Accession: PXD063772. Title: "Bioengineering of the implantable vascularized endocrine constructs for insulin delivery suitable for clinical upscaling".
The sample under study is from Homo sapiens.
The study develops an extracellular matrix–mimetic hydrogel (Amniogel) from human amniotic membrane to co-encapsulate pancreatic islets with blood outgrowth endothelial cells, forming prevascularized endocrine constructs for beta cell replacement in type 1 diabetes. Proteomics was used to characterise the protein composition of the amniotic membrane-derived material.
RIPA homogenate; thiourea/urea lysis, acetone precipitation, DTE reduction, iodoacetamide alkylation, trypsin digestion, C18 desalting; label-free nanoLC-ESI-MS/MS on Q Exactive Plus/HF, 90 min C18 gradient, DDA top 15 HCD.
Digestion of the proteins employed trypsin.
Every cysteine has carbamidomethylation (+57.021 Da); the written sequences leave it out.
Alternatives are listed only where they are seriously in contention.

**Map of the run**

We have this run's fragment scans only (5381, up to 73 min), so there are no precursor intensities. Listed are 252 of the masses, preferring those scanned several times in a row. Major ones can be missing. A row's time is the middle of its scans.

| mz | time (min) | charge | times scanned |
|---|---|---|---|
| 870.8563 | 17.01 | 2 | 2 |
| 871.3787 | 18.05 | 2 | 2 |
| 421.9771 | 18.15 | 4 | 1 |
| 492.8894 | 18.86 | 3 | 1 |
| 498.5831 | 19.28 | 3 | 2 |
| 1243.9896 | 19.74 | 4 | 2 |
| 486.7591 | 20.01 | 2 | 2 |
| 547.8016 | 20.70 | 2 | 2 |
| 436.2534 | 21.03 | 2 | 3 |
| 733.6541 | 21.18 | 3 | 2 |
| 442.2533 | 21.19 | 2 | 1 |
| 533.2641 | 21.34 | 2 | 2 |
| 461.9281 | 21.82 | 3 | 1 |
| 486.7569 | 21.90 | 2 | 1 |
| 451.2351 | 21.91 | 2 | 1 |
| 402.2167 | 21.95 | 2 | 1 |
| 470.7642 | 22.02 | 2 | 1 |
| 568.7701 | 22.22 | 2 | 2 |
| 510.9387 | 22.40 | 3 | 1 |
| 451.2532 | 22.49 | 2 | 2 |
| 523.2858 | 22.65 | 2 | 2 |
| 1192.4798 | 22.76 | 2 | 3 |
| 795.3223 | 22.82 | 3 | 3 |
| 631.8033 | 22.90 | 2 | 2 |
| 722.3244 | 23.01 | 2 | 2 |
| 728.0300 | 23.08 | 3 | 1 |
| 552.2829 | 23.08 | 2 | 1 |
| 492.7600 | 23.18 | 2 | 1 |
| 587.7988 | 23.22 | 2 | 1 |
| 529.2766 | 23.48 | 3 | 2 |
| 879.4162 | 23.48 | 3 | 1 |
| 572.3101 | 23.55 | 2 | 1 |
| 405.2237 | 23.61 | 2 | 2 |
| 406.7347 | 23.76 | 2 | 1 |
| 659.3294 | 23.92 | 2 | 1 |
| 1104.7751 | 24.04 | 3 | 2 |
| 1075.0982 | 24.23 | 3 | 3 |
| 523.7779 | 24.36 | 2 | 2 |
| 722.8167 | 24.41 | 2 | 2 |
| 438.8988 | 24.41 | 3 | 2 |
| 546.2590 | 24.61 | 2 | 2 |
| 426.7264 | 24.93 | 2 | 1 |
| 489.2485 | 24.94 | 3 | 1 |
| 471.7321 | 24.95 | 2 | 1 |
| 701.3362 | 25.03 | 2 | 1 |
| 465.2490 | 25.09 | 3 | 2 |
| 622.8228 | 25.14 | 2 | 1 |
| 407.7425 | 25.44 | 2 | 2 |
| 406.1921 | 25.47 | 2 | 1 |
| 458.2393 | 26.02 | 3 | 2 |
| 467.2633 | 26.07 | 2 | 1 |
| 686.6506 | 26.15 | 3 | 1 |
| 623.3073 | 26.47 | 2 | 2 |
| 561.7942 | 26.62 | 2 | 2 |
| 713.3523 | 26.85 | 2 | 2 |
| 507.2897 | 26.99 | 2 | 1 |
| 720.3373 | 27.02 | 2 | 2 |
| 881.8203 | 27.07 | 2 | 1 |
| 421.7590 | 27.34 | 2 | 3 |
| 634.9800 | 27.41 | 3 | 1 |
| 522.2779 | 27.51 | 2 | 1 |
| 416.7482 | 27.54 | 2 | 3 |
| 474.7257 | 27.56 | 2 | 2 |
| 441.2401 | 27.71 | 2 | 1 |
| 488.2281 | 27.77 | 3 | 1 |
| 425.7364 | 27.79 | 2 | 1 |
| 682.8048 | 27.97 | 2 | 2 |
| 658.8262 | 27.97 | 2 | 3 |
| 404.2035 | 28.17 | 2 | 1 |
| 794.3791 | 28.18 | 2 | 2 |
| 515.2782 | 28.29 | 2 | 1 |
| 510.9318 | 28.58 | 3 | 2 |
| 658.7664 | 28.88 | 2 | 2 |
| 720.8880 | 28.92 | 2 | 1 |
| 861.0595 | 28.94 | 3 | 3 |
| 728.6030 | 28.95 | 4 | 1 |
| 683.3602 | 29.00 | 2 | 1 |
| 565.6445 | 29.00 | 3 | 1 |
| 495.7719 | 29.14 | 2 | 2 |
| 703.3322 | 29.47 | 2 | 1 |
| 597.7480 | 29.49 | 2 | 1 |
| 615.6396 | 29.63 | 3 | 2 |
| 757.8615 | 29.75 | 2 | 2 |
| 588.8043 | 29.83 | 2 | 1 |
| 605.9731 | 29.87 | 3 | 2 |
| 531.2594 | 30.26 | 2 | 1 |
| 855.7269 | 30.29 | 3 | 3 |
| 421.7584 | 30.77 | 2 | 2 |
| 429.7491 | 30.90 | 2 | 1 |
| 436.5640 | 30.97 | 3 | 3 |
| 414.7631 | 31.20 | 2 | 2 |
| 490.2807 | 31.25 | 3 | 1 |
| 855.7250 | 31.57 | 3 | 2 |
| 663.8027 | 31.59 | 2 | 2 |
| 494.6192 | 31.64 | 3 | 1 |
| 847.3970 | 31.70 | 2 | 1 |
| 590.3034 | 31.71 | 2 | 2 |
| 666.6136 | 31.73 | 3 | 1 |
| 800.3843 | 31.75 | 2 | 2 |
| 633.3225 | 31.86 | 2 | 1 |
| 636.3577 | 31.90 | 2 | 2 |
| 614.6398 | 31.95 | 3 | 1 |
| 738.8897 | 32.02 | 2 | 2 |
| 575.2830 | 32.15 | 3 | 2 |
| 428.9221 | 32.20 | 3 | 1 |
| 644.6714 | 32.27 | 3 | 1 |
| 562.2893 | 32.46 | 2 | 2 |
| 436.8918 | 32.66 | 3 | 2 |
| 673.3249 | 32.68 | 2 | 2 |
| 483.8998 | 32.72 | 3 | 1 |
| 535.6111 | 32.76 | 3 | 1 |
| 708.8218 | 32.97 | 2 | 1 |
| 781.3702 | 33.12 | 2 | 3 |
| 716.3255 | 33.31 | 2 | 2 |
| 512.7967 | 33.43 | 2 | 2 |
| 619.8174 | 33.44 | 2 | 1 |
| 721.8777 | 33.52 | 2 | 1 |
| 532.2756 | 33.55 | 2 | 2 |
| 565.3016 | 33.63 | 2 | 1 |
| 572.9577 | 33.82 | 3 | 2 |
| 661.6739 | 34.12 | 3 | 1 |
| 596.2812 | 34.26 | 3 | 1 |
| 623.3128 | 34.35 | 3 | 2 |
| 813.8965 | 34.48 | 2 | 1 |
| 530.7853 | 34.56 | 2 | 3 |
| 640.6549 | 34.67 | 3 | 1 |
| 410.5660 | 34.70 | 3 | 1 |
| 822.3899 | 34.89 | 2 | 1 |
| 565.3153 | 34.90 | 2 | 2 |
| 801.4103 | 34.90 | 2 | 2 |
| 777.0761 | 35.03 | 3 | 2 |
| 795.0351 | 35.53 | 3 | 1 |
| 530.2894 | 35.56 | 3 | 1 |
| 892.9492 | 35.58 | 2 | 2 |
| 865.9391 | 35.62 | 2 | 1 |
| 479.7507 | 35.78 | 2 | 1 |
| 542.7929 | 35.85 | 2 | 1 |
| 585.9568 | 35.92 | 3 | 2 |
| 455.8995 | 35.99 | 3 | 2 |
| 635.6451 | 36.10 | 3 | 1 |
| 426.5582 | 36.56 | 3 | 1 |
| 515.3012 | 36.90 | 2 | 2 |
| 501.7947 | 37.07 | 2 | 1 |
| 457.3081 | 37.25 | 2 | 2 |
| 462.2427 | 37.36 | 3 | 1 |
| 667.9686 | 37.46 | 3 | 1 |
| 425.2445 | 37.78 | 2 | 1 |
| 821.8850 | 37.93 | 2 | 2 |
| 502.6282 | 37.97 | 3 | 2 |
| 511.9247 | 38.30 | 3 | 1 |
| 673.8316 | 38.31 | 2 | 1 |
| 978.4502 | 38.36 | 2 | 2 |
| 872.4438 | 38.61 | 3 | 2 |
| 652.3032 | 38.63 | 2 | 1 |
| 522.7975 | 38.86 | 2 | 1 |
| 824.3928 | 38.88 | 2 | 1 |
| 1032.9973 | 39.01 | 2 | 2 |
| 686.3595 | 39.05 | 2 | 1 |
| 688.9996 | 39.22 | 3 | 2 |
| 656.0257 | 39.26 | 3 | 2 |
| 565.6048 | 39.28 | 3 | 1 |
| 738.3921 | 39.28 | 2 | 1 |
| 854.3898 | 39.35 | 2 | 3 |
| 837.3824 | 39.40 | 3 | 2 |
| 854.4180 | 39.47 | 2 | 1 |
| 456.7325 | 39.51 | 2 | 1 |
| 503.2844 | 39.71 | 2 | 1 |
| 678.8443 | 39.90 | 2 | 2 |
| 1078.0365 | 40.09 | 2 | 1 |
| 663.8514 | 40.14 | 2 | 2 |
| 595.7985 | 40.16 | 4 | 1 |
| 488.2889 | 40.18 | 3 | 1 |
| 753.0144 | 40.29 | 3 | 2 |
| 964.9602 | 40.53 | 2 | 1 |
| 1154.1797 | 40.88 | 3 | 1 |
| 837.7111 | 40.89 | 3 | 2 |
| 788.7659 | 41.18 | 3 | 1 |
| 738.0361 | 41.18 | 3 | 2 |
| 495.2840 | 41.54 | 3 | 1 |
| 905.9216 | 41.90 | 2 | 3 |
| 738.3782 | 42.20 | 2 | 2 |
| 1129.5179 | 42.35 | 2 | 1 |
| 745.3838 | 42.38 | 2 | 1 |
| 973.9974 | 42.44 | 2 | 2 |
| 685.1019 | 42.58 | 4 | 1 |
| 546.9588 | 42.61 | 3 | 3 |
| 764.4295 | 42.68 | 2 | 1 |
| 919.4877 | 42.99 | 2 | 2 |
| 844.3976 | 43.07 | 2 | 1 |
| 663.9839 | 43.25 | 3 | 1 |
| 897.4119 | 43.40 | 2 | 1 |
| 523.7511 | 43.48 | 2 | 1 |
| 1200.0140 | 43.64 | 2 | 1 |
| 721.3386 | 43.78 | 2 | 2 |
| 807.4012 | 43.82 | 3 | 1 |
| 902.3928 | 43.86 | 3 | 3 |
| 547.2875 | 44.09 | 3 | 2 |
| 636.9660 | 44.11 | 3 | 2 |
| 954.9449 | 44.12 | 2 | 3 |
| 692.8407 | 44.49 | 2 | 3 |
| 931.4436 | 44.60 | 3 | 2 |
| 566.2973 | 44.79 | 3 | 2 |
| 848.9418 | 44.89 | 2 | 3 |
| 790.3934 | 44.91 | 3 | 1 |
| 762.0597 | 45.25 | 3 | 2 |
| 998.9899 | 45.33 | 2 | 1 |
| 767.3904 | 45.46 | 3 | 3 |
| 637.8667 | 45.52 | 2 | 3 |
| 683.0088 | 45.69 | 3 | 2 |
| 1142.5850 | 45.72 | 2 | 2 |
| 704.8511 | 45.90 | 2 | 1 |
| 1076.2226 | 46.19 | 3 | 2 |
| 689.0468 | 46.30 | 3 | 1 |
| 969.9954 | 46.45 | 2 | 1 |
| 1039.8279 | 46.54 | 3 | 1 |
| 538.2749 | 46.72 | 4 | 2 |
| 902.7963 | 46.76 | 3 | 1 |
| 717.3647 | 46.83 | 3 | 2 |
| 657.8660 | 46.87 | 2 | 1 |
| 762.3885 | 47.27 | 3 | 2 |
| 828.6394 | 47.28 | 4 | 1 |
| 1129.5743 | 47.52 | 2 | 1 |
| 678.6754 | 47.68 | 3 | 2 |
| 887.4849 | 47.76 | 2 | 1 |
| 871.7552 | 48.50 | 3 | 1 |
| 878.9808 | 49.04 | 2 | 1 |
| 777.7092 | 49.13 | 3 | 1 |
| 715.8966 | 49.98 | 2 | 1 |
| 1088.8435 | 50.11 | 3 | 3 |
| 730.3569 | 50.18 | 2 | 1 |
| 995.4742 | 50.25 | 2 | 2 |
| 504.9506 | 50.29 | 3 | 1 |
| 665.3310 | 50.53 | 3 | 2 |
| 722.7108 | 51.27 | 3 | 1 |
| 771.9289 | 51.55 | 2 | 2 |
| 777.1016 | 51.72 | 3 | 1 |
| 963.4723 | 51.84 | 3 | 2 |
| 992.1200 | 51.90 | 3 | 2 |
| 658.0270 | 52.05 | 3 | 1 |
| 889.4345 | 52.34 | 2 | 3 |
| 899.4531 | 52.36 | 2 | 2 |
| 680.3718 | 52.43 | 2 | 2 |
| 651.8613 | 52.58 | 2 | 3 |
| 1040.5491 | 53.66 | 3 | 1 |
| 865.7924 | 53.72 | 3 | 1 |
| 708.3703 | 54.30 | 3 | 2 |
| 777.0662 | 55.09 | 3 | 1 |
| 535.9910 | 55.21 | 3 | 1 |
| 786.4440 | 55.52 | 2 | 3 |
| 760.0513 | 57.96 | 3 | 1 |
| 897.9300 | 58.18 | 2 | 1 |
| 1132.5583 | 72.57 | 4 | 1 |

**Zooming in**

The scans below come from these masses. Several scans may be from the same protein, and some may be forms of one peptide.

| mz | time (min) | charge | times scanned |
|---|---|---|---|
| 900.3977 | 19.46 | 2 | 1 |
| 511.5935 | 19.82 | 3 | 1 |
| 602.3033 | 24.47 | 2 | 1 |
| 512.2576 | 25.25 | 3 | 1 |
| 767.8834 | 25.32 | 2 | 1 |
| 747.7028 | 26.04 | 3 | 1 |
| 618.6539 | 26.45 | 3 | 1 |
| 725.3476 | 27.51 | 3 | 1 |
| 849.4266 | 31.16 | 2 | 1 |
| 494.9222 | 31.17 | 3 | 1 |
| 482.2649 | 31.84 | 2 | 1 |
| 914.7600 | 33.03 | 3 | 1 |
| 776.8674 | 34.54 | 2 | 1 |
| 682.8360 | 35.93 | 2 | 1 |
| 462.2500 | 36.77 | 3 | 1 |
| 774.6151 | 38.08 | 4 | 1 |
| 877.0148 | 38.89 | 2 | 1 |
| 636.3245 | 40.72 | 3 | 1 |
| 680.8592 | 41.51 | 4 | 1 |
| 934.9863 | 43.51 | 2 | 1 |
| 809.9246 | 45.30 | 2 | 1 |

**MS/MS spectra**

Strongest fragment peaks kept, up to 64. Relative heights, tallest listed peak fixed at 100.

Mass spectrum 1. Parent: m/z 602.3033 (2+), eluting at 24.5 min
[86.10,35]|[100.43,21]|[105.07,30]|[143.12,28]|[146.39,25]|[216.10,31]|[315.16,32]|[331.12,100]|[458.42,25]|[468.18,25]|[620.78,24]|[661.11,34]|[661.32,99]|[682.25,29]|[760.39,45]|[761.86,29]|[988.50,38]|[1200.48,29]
Possible peptides:
* SQDLVDTAAQR (90%)
Source protein: Collagen alpha-1(VII) chain (COL7A1, Q02388)
Matched peaks:
661.32,y6
760.39,y7
988.50,y9
216.10,b2
331.12,b3
86.10,immonium L/I

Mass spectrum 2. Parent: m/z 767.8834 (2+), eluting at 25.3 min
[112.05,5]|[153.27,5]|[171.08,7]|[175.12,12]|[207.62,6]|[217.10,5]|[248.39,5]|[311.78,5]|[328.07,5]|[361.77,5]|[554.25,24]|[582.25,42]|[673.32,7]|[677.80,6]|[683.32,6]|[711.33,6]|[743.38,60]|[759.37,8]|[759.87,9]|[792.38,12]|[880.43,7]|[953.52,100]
Possible peptides:
* IGCNHPLPGPGPYR (90%)
Source protein: Uroplakin-3b-like protein 1 (UPK3BL1, B0FP48)
Matched peaks:
175.12,y1
743.38,y7
953.52,y9
711.33,y13^2+
582.25,b5
792.38,b7
554.25,a5
759.37,prec-NH3^2+
759.87,prec-NH3^2+ isotope

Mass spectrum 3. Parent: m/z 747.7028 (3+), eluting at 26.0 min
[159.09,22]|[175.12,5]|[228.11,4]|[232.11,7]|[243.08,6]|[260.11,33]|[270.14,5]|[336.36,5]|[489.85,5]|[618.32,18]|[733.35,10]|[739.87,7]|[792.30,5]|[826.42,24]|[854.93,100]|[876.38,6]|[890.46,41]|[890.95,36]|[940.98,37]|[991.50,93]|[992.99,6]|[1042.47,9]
Possible peptides:
* VCTTAGGVPVTRPPDDSTSAPR (90%)
Source protein: Collagen alpha-1(VII) chain (COL7A1, Q02388)
Matched peaks:
175.12,y1
618.32,y6
733.35,y7
1042.47,y10
826.42,y16^2+
854.93,y17^2+
890.46,y18^2+
940.98,y19^2+
991.50,y20^2+
260.11,b2
739.87,y14-NH3^2+
232.11,a2

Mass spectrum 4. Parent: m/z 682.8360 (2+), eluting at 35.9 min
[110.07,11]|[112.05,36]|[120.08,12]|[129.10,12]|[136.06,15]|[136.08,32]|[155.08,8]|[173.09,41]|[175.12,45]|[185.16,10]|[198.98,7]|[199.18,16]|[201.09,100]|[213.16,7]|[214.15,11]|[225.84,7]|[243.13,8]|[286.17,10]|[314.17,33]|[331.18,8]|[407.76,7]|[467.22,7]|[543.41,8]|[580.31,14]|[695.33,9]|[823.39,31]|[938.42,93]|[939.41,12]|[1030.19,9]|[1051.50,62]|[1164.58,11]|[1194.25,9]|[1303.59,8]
Possible peptides:
* AEIIDQDLYER (99%)
Source protein: Epiplakin (EPPK1, P58107)
Matched peaks:
175.12,y1
467.22,y3
580.31,y4
695.33,y5
823.39,y6
938.42,y7
1051.50,y8
1164.58,y9
201.09,b2
314.17,b3
173.09,a2
286.17,a3
243.13,int EI
136.08,immonium Y

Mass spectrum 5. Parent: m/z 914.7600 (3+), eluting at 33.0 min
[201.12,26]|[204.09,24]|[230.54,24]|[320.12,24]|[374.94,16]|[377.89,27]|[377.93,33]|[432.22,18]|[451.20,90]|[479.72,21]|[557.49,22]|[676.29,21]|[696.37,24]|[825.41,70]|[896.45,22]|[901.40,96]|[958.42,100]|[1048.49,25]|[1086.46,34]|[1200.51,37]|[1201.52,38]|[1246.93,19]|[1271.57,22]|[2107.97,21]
Possible peptides:
* EVFGDVPAKAEAGAEAGGGAGPGAEDEAGR (90%)
Source protein: 17-beta-hydroxysteroid dehydrogenase type 1 (HSD17B1, P14061)
Matched peaks:
432.22,y4
676.29,y6
901.40,y9
451.20,y9^2+
958.42,y10
479.72,y10^2+
1086.46,y12
1200.51,y14
1271.57,y15
1048.49,y24^2+
201.12,a2
320.12,int FGD

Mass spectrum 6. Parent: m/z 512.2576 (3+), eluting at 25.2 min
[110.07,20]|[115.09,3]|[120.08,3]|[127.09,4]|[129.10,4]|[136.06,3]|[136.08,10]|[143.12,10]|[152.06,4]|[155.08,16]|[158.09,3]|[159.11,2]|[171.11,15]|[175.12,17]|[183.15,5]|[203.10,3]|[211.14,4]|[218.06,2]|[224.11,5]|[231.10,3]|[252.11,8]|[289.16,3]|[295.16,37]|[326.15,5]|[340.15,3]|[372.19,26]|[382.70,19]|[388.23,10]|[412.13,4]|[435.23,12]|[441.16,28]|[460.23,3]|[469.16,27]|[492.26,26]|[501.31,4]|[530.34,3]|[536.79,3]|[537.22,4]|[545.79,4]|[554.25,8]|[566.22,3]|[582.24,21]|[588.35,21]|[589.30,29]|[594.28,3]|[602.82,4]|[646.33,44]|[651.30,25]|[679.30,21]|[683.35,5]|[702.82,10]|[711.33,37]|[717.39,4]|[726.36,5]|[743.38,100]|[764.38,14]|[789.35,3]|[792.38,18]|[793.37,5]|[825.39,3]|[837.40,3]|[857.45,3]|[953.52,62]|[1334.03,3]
Same neutral mass as scan 2, at another charge and at about the same time. The peaks in common include that scan's b5, b7, y1, y7, y9 and y13^2+.
Possible peptides:
* IGCNHPLPGPGPYR (99%)
Source protein: Uroplakin-3b-like protein 1 (UPK3BL1, B0FP48)
Matched peaks:
175.12,y1
435.23,y3
492.26,y4
589.30,y5
295.16,y5^2+
646.33,y6
743.38,y7
372.19,y7^2+
953.52,y9
545.79,y10^2+
711.33,y13^2+
171.11,b2
582.24,b5
679.30,b6
340.15,b6^2+
792.38,b7
158.09,y1-NH3
726.36,y7-NH3
702.82,y13-NH3^2+
143.12,a2
554.25,a5
651.30,a6
764.38,a7
127.09,int PG-CO
155.08,int PG
183.15,int PL-CO
211.14,int PL
218.06,int GC
224.11,int NH-CO
252.11,int NH
469.16,int GCNH
110.07,immonium H
136.08,immonium Y

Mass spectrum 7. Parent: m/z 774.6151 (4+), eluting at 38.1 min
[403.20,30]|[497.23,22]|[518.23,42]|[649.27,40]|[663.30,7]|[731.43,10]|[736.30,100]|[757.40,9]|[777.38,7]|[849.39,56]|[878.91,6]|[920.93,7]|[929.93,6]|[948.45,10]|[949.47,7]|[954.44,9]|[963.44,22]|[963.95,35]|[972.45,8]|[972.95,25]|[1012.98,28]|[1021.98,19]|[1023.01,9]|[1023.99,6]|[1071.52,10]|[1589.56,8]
Possible peptides:
* CLYEGETAQIQSHISDTSIILSMDNNR (60%)
* something unlisted (40%)
Source protein: Keratin, type II cytoskeletal 73 (KRT73, Q86Y46) (or a close relative), a common contaminant, if the peptide is right
Matched peaks:
403.20,y3
518.23,y4
649.27,y5
736.30,y6
849.39,y7

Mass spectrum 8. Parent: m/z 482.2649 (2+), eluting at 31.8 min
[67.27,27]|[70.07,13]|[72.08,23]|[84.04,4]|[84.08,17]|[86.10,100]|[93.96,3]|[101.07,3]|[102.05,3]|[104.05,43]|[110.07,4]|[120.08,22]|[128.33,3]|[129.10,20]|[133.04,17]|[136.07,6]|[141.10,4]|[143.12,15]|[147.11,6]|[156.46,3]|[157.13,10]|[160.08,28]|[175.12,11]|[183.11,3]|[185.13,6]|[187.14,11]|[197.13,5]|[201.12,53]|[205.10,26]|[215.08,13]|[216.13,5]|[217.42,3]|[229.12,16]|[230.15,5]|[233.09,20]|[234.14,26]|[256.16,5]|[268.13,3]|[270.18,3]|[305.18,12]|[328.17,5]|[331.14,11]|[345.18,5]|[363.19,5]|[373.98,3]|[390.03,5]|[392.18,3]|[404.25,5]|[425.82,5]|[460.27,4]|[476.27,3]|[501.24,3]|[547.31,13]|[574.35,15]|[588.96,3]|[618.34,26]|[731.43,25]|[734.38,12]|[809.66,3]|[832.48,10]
Possible peptides:
* MTIAALESK (99%)
Source protein: Myosin-14 (MYH14, Q7Z406)
Matched peaks:
147.11,y1
234.14,y2
363.19,y3
476.27,y4
547.31,y5
618.34,y6
731.43,y7
832.48,y8
233.09,b2
129.10,y1-H2O
216.13,y2-H2O
345.18,y3-H2O
215.08,b2-H2O
328.17,b3-H2O
205.10,a2
157.13,int IA-CO
185.13,int IA
256.16,int IAA
84.04,immonium E-H2O
84.08,immonium K-NH3
86.10,immonium L/I
102.05,immonium E
104.05,immonium M

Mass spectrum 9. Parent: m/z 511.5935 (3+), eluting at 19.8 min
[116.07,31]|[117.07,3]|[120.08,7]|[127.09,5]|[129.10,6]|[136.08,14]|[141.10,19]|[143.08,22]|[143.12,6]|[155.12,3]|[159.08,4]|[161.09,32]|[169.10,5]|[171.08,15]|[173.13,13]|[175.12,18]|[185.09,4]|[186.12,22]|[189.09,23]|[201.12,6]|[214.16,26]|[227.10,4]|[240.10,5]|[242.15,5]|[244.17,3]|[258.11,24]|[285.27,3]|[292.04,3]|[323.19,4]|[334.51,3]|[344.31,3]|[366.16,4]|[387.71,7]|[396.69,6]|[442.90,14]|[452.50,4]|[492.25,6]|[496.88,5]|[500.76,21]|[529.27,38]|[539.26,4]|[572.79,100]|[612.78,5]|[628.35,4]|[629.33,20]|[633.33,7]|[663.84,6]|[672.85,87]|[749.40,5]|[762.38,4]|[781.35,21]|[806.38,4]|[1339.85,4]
Possible peptides:
* STSLSGPEEAGSVRR (99%)
Source protein: Uroplakin-3b-like protein 1 (UPK3BL1, B0FP48)
Matched peaks:
175.12,y1
323.19,y6^2+
387.71,y7^2+
500.76,y9^2+
529.27,y10^2+
572.79,y11^2+
629.33,y12^2+
672.85,y13^2+
189.09,b2
628.35,y6-NH3
492.25,y9-NH3^2+
663.84,y13-H2O^2+
171.08,b2-H2O
258.11,b3-H2O
161.09,a2
173.13,int SL-CO
201.12,int SL
227.10,int PE

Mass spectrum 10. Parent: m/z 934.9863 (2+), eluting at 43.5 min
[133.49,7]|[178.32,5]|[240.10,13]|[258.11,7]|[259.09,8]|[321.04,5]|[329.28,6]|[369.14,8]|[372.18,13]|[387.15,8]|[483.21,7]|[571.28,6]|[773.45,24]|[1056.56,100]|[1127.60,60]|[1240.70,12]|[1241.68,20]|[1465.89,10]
Possible peptides:
* EQEELLAPADGTVELVR (90%)
Source protein: Thymidine phosphorylase (TYMP, P19971)
Matched peaks:
773.45,y7
1056.56,y10
1127.60,y11
1240.70,y12
258.11,b2
387.15,b3
240.10,b2-H2O
369.14,b3-H2O
259.09,int EE
372.18,int EEL

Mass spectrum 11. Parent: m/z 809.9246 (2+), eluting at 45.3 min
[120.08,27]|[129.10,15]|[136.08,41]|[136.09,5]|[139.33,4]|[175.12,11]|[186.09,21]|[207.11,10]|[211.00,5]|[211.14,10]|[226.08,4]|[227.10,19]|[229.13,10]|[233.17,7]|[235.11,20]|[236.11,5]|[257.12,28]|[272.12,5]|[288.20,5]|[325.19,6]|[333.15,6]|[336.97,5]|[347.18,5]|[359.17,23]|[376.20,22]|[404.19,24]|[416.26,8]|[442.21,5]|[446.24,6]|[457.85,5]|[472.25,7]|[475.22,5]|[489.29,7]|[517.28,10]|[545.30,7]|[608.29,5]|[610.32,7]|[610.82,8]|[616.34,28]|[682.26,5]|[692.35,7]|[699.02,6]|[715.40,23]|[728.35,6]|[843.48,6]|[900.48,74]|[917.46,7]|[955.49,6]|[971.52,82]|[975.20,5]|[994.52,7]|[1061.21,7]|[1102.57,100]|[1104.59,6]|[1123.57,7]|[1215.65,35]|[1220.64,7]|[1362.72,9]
Possible peptides:
* AGGAFLMAGQVAEQLR (99%)
Source protein: Laminin subunit beta-3 (LAMB3, Q13751)
Matched peaks:
175.12,y1
288.20,y2
416.26,y3
545.30,y4
616.34,y5
715.40,y6
900.48,y8
971.52,y9
1102.57,y10
1215.65,y11
1362.72,y12
186.09,b3
257.12,b4
404.19,b5
517.28,b6
229.13,a4
376.20,a5
333.15,int GGAF
120.08,immonium F

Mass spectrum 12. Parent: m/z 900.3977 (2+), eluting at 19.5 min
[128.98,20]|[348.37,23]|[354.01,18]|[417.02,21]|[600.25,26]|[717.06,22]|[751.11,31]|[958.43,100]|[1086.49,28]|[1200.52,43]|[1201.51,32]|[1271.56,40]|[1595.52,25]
Relative to scan 5, the neutral mass is about 942.48 Da lighter. Shared peaks include that scan's y10, y12, y14 and y15.
Possible peptides:
* AEAGAEAGGGAGPGAEDEAGR (60%)
* something unlisted (40%)
Source protein: 17-beta-hydroxysteroid dehydrogenase type 1 (HSD17B1, P14061), if the peptide is right
Matched peaks:
958.43,y10
1086.49,y12
1200.52,y14
1271.56,y15
600.25,b7

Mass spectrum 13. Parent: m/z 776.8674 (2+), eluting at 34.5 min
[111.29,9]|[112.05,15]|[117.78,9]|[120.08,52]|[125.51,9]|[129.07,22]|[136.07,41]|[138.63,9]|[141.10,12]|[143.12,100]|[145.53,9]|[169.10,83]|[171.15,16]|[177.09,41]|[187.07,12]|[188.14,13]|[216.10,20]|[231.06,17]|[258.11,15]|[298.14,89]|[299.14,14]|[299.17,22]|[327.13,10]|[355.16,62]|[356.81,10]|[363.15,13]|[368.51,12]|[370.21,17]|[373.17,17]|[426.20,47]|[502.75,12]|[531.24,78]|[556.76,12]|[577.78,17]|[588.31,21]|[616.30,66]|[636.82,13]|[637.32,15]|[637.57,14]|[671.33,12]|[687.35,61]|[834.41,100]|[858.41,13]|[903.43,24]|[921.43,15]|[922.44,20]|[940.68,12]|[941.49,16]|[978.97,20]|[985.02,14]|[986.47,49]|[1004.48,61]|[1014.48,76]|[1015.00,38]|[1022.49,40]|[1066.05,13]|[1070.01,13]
Possible peptides:
* YTTHLAFSTPAEGAS (99%)
Source protein: Uroplakin-3b-like protein 1 (UPK3BL1, B0FP48)
Matched peaks:
177.09,y2
363.15,y4
531.24,y6
616.30,b5
687.35,b6
834.41,b7
921.43,b8
1022.49,b9
216.10,y3-H2O
903.43,b8-H2O
1004.48,b9-H2O
502.75,b9-H2O^2+
588.31,a5
258.11,int AEG
298.14,int PAE
355.16,int PAEG
426.20,int PAEGA
120.08,immonium F
136.07,immonium Y

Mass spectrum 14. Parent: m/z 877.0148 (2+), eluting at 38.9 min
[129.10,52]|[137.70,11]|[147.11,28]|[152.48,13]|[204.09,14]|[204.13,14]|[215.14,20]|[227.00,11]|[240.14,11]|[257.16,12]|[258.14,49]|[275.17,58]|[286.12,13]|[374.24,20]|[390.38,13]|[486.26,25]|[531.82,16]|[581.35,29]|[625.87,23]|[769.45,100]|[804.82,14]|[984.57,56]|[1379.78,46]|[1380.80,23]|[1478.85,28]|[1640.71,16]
Possible peptides:
* LRTDAVLPLTVAEVQK (90%)
Source protein: Mesothelin (MSLN, Q13421)
Matched peaks:
147.11,y1
275.17,y2
374.24,y3
984.57,y9
486.26,b4
769.45,b7
625.87,b12^2+
1379.78,b13
1478.85,b14
129.10,y1-H2O
257.16,y2-H2O
258.14,y2-NH3
531.82,b10-H2O^2+
581.35,b11-H2O^2+
215.14,int LT

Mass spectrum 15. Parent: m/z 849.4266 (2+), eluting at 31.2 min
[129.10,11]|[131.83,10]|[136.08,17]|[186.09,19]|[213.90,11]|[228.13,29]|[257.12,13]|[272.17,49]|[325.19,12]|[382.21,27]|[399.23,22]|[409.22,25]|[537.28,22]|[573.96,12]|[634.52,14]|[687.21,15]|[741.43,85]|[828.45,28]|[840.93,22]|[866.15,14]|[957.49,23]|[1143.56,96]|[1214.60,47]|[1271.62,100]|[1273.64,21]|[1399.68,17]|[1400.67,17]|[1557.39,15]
Possible peptides:
* GLGAGAGAGEESPATSLPR (99%)
Source protein: Membrane-associated progesterone receptor component 2 (PGRMC2, O15173)
Matched peaks:
272.17,y2
741.43,y7
828.45,y8
957.49,y9
1143.56,y11
1214.60,y12
1271.62,y13
1399.68,y15
228.13,b3
409.22,b6-H2O
537.28,b8-H2O
186.09,int GAG
257.12,int GAGA

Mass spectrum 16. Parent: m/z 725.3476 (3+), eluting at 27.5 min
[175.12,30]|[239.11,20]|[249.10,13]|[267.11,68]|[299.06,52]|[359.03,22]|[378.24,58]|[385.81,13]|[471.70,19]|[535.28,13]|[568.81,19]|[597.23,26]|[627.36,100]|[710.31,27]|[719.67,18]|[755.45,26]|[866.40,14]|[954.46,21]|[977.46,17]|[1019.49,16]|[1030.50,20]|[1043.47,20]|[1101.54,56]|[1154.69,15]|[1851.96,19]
Possible peptides:
* HESENLYSIACDKPQQVR (90%)
Source protein: Collagen alpha-2(VI) chain (COL6A2, P12110)
Matched peaks:
175.12,y1
627.36,y5
755.45,y6
1030.50,y8
1101.54,y9
954.46,y16^2+
267.11,b2
597.23,b5
710.31,b6
249.10,b2-H2O
471.70,b8-H2O^2+
239.11,a2
719.67,prec-NH3^3+

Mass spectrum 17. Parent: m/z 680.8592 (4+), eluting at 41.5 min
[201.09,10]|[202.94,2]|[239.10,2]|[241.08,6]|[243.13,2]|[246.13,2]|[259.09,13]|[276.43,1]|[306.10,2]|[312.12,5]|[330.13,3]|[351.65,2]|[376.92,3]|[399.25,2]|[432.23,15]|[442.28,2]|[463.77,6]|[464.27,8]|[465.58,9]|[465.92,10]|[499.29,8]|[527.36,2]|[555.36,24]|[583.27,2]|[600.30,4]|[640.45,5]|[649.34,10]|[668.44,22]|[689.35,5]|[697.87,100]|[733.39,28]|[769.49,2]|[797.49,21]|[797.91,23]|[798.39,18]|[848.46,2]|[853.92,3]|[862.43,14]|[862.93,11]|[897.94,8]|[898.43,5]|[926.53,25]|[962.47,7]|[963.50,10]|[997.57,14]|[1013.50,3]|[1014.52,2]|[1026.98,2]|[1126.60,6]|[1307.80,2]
Possible peptides:
* RLTAIIEEAEEAPGARPQLQDAWR (99%)
Source protein: Epiplakin (EPPK1, P58107)
Matched peaks:
432.23,y3
1013.50,y8
649.34,y11^2+
697.87,y12^2+
465.58,y12^3+
733.39,y13^2+
797.91,y14^2+
862.43,y15^2+
897.94,y16^2+
962.47,y17^2+
1026.98,y18^2+
442.28,b4
555.36,b5
668.44,b6
797.49,b7
399.25,b7^2+
926.53,b8
463.77,b8^2+
997.57,b9
499.29,b9^2+
1126.60,b10
689.35,y12-NH3^2+
853.92,y15-NH3^2+
527.36,a5
640.45,a6
769.49,a7
201.09,int EA
241.08,int EE-H2O
243.13,int IE
259.09,int EE
312.12,int EEA-H2O
330.13,int EEA
465.92,y12^3+ isotope

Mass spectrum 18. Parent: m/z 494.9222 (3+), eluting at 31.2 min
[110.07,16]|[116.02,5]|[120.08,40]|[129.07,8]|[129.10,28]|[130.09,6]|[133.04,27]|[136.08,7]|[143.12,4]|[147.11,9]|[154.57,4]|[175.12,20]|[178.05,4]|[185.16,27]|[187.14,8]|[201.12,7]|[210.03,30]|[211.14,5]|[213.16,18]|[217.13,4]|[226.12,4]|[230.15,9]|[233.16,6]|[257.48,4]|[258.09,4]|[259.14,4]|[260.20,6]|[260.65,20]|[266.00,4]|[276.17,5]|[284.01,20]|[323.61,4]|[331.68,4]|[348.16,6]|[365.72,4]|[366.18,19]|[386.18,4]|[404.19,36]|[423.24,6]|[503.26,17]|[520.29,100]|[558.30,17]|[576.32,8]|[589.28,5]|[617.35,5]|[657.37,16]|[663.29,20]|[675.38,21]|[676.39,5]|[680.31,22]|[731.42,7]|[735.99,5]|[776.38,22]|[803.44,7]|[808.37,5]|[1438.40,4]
Possible peptides:
* EVHPLVQCPFTR (99%)
Source protein: Ectonucleotide pyrophosphatase/phosphodiesterase family member 1 (ENPP1, P22413)
Matched peaks:
175.12,y1
276.17,y2
423.24,y3
520.29,y4
260.65,y4^2+
680.31,y5
808.37,y6
366.18,b3
576.32,b5
675.38,b6
803.44,b7
259.14,y2-NH3
503.26,y4-NH3
663.29,y5-NH3
348.16,b3-H2O
558.30,b5-H2O
657.37,b6-H2O
201.12,a2
185.16,int LV-CO
211.14,int PL
213.16,int LV
258.09,int CP
110.07,immonium H
120.08,immonium F
133.04,immonium C(cam)

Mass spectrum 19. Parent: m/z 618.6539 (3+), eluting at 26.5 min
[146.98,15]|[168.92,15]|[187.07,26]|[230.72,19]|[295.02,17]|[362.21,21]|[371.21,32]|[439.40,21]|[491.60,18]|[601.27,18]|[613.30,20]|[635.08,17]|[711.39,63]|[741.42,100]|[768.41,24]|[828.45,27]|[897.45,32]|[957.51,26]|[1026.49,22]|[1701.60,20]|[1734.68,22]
Possible peptides:
* RGLGAGAGAGEESPATSLPR (90%)
Source protein: Membrane-associated progesterone receptor component 2 (PGRMC2, O15173)
Matched peaks:
741.42,y7
371.21,y7^2+
828.45,y8
711.39,b9
768.41,b10
897.45,b11
1026.49,b12
362.21,y7-H2O^2+
187.07,int GE

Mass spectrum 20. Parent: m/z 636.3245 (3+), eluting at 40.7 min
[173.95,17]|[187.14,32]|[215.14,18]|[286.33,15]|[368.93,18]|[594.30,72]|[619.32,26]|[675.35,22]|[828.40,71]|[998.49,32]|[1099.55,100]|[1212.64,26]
Possible peptides:
* ITDVEHITGLSFYQQR (90%)
Source protein: Ectonucleotide pyrophosphatase/phosphodiesterase family member 1 (ENPP1, P22413)
Matched peaks:
594.30,y4
828.40,y6
998.49,y8
1099.55,y9
1212.64,y10
675.35,y11^2+
215.14,b2
187.14,a2

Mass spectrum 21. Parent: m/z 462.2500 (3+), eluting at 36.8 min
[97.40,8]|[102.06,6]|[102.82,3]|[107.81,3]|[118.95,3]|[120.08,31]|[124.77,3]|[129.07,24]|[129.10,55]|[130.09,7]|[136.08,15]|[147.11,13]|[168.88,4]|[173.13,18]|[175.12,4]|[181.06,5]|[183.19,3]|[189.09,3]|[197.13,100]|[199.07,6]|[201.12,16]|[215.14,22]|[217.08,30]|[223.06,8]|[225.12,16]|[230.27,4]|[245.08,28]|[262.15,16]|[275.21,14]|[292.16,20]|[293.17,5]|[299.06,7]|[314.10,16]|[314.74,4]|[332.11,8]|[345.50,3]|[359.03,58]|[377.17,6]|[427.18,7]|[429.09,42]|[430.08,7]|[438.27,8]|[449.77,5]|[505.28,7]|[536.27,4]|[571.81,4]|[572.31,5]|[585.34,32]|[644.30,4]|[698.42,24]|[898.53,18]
Possible peptides:
* EIDESLIFYKK (99%)
Source protein: Mesothelin (MSLN, Q13421)
Matched peaks:
147.11,y1
275.21,y2
438.27,y3
585.34,y4
293.17,y4^2+
698.42,y5
898.53,y7
449.77,y7^2+
571.81,y9^2+
129.10,y1-H2O
130.09,y1-NH3
505.28,y8-H2O^2+
225.12,b2-H2O
102.06,a1
215.14,a2
314.10,int DES-H2O
332.11,int DES
120.08,immonium F
136.08,immonium Y
572.31,y9^2+ isotope

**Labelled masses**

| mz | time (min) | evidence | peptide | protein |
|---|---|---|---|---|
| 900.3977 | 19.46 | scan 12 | AEAGAEAGGGAGPGAEDEAGR (uncertain) | HSD17B1, if the peptide is right |
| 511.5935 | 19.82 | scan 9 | STSLSGPEEAGSVRR | UPK3BL1 |
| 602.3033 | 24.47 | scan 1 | SQDLVDTAAQR | COL7A1 |
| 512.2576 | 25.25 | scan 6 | IGCNHPLPGPGPYR | UPK3BL1 |
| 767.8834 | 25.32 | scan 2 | IGCNHPLPGPGPYR | UPK3BL1 |
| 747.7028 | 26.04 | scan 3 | VCTTAGGVPVTRPPDDSTSAPR | COL7A1 |
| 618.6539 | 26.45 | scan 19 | RGLGAGAGAGEESPATSLPR | PGRMC2 |
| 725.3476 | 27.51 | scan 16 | HESENLYSIACDKPQQVR | COL6A2 |
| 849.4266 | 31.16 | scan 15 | GLGAGAGAGEESPATSLPR | PGRMC2 |
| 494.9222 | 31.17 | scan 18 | EVHPLVQCPFTR | ENPP1 |
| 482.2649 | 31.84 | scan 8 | MTIAALESK | MYH14 |
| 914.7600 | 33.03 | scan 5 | EVFGDVPAKAEAGAEAGGGAGPGAEDEAGR | HSD17B1 |
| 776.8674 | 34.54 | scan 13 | YTTHLAFSTPAEGAS | UPK3BL1 |
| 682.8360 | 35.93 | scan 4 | AEIIDQDLYER | EPPK1 |
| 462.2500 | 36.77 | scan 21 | EIDESLIFYKK | MSLN |
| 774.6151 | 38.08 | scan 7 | CLYEGETAQIQSHISDTSIILSMDNNR (uncertain) | KRT73 (or a close relative), a contaminant, if the peptide is right |
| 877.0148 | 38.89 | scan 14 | LRTDAVLPLTVAEVQK | MSLN |
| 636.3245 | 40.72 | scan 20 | ITDVEHITGLSFYQQR | ENPP1 |
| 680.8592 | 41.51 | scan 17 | RLTAIIEEAEEAPGARPQLQDAWR | EPPK1 |
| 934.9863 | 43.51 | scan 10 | EQEELLAPADGTVELVR | TYMP |
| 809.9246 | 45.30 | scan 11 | AGGAFLMAGQVAEQLR | LAMB3 |

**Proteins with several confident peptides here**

- Scans 1 and 3: 2 peptides of Collagen alpha-1(VII) chain (COL7A1, Q02388). These scans cover residues 152-162 and 215-236 of its 2944 residues.
- Scans 2, 6, 9 and 13: 3 peptides of Uroplakin-3b-like protein 1 (UPK3BL1, B0FP48). These scans cover residues 149-162 and 234-263 of its 263 residues.
- Scans 4 and 17: 2 peptides of Epiplakin (EPPK1, P58107). These scans cover residues 575-585 and 2570-2593 of its 5088 residues.
- Scans 14 and 21: 2 peptides of Mesothelin (MSLN, Q13421). These scans cover residues 310-320 and 534-549 of its 630 residues.
- Scans 15 and 19: 2 peptides of Membrane-associated progesterone receptor component 2 (PGRMC2, O15173). These scans cover residues 78-97 of its 223 residues.
- Scans 18 and 20: 2 peptides of Ectonucleotide pyrophosphatase/phosphodiesterase family member 1 (ENPP1, P22413). These scans cover residues 607-618 and 889-904 of its 925 residues.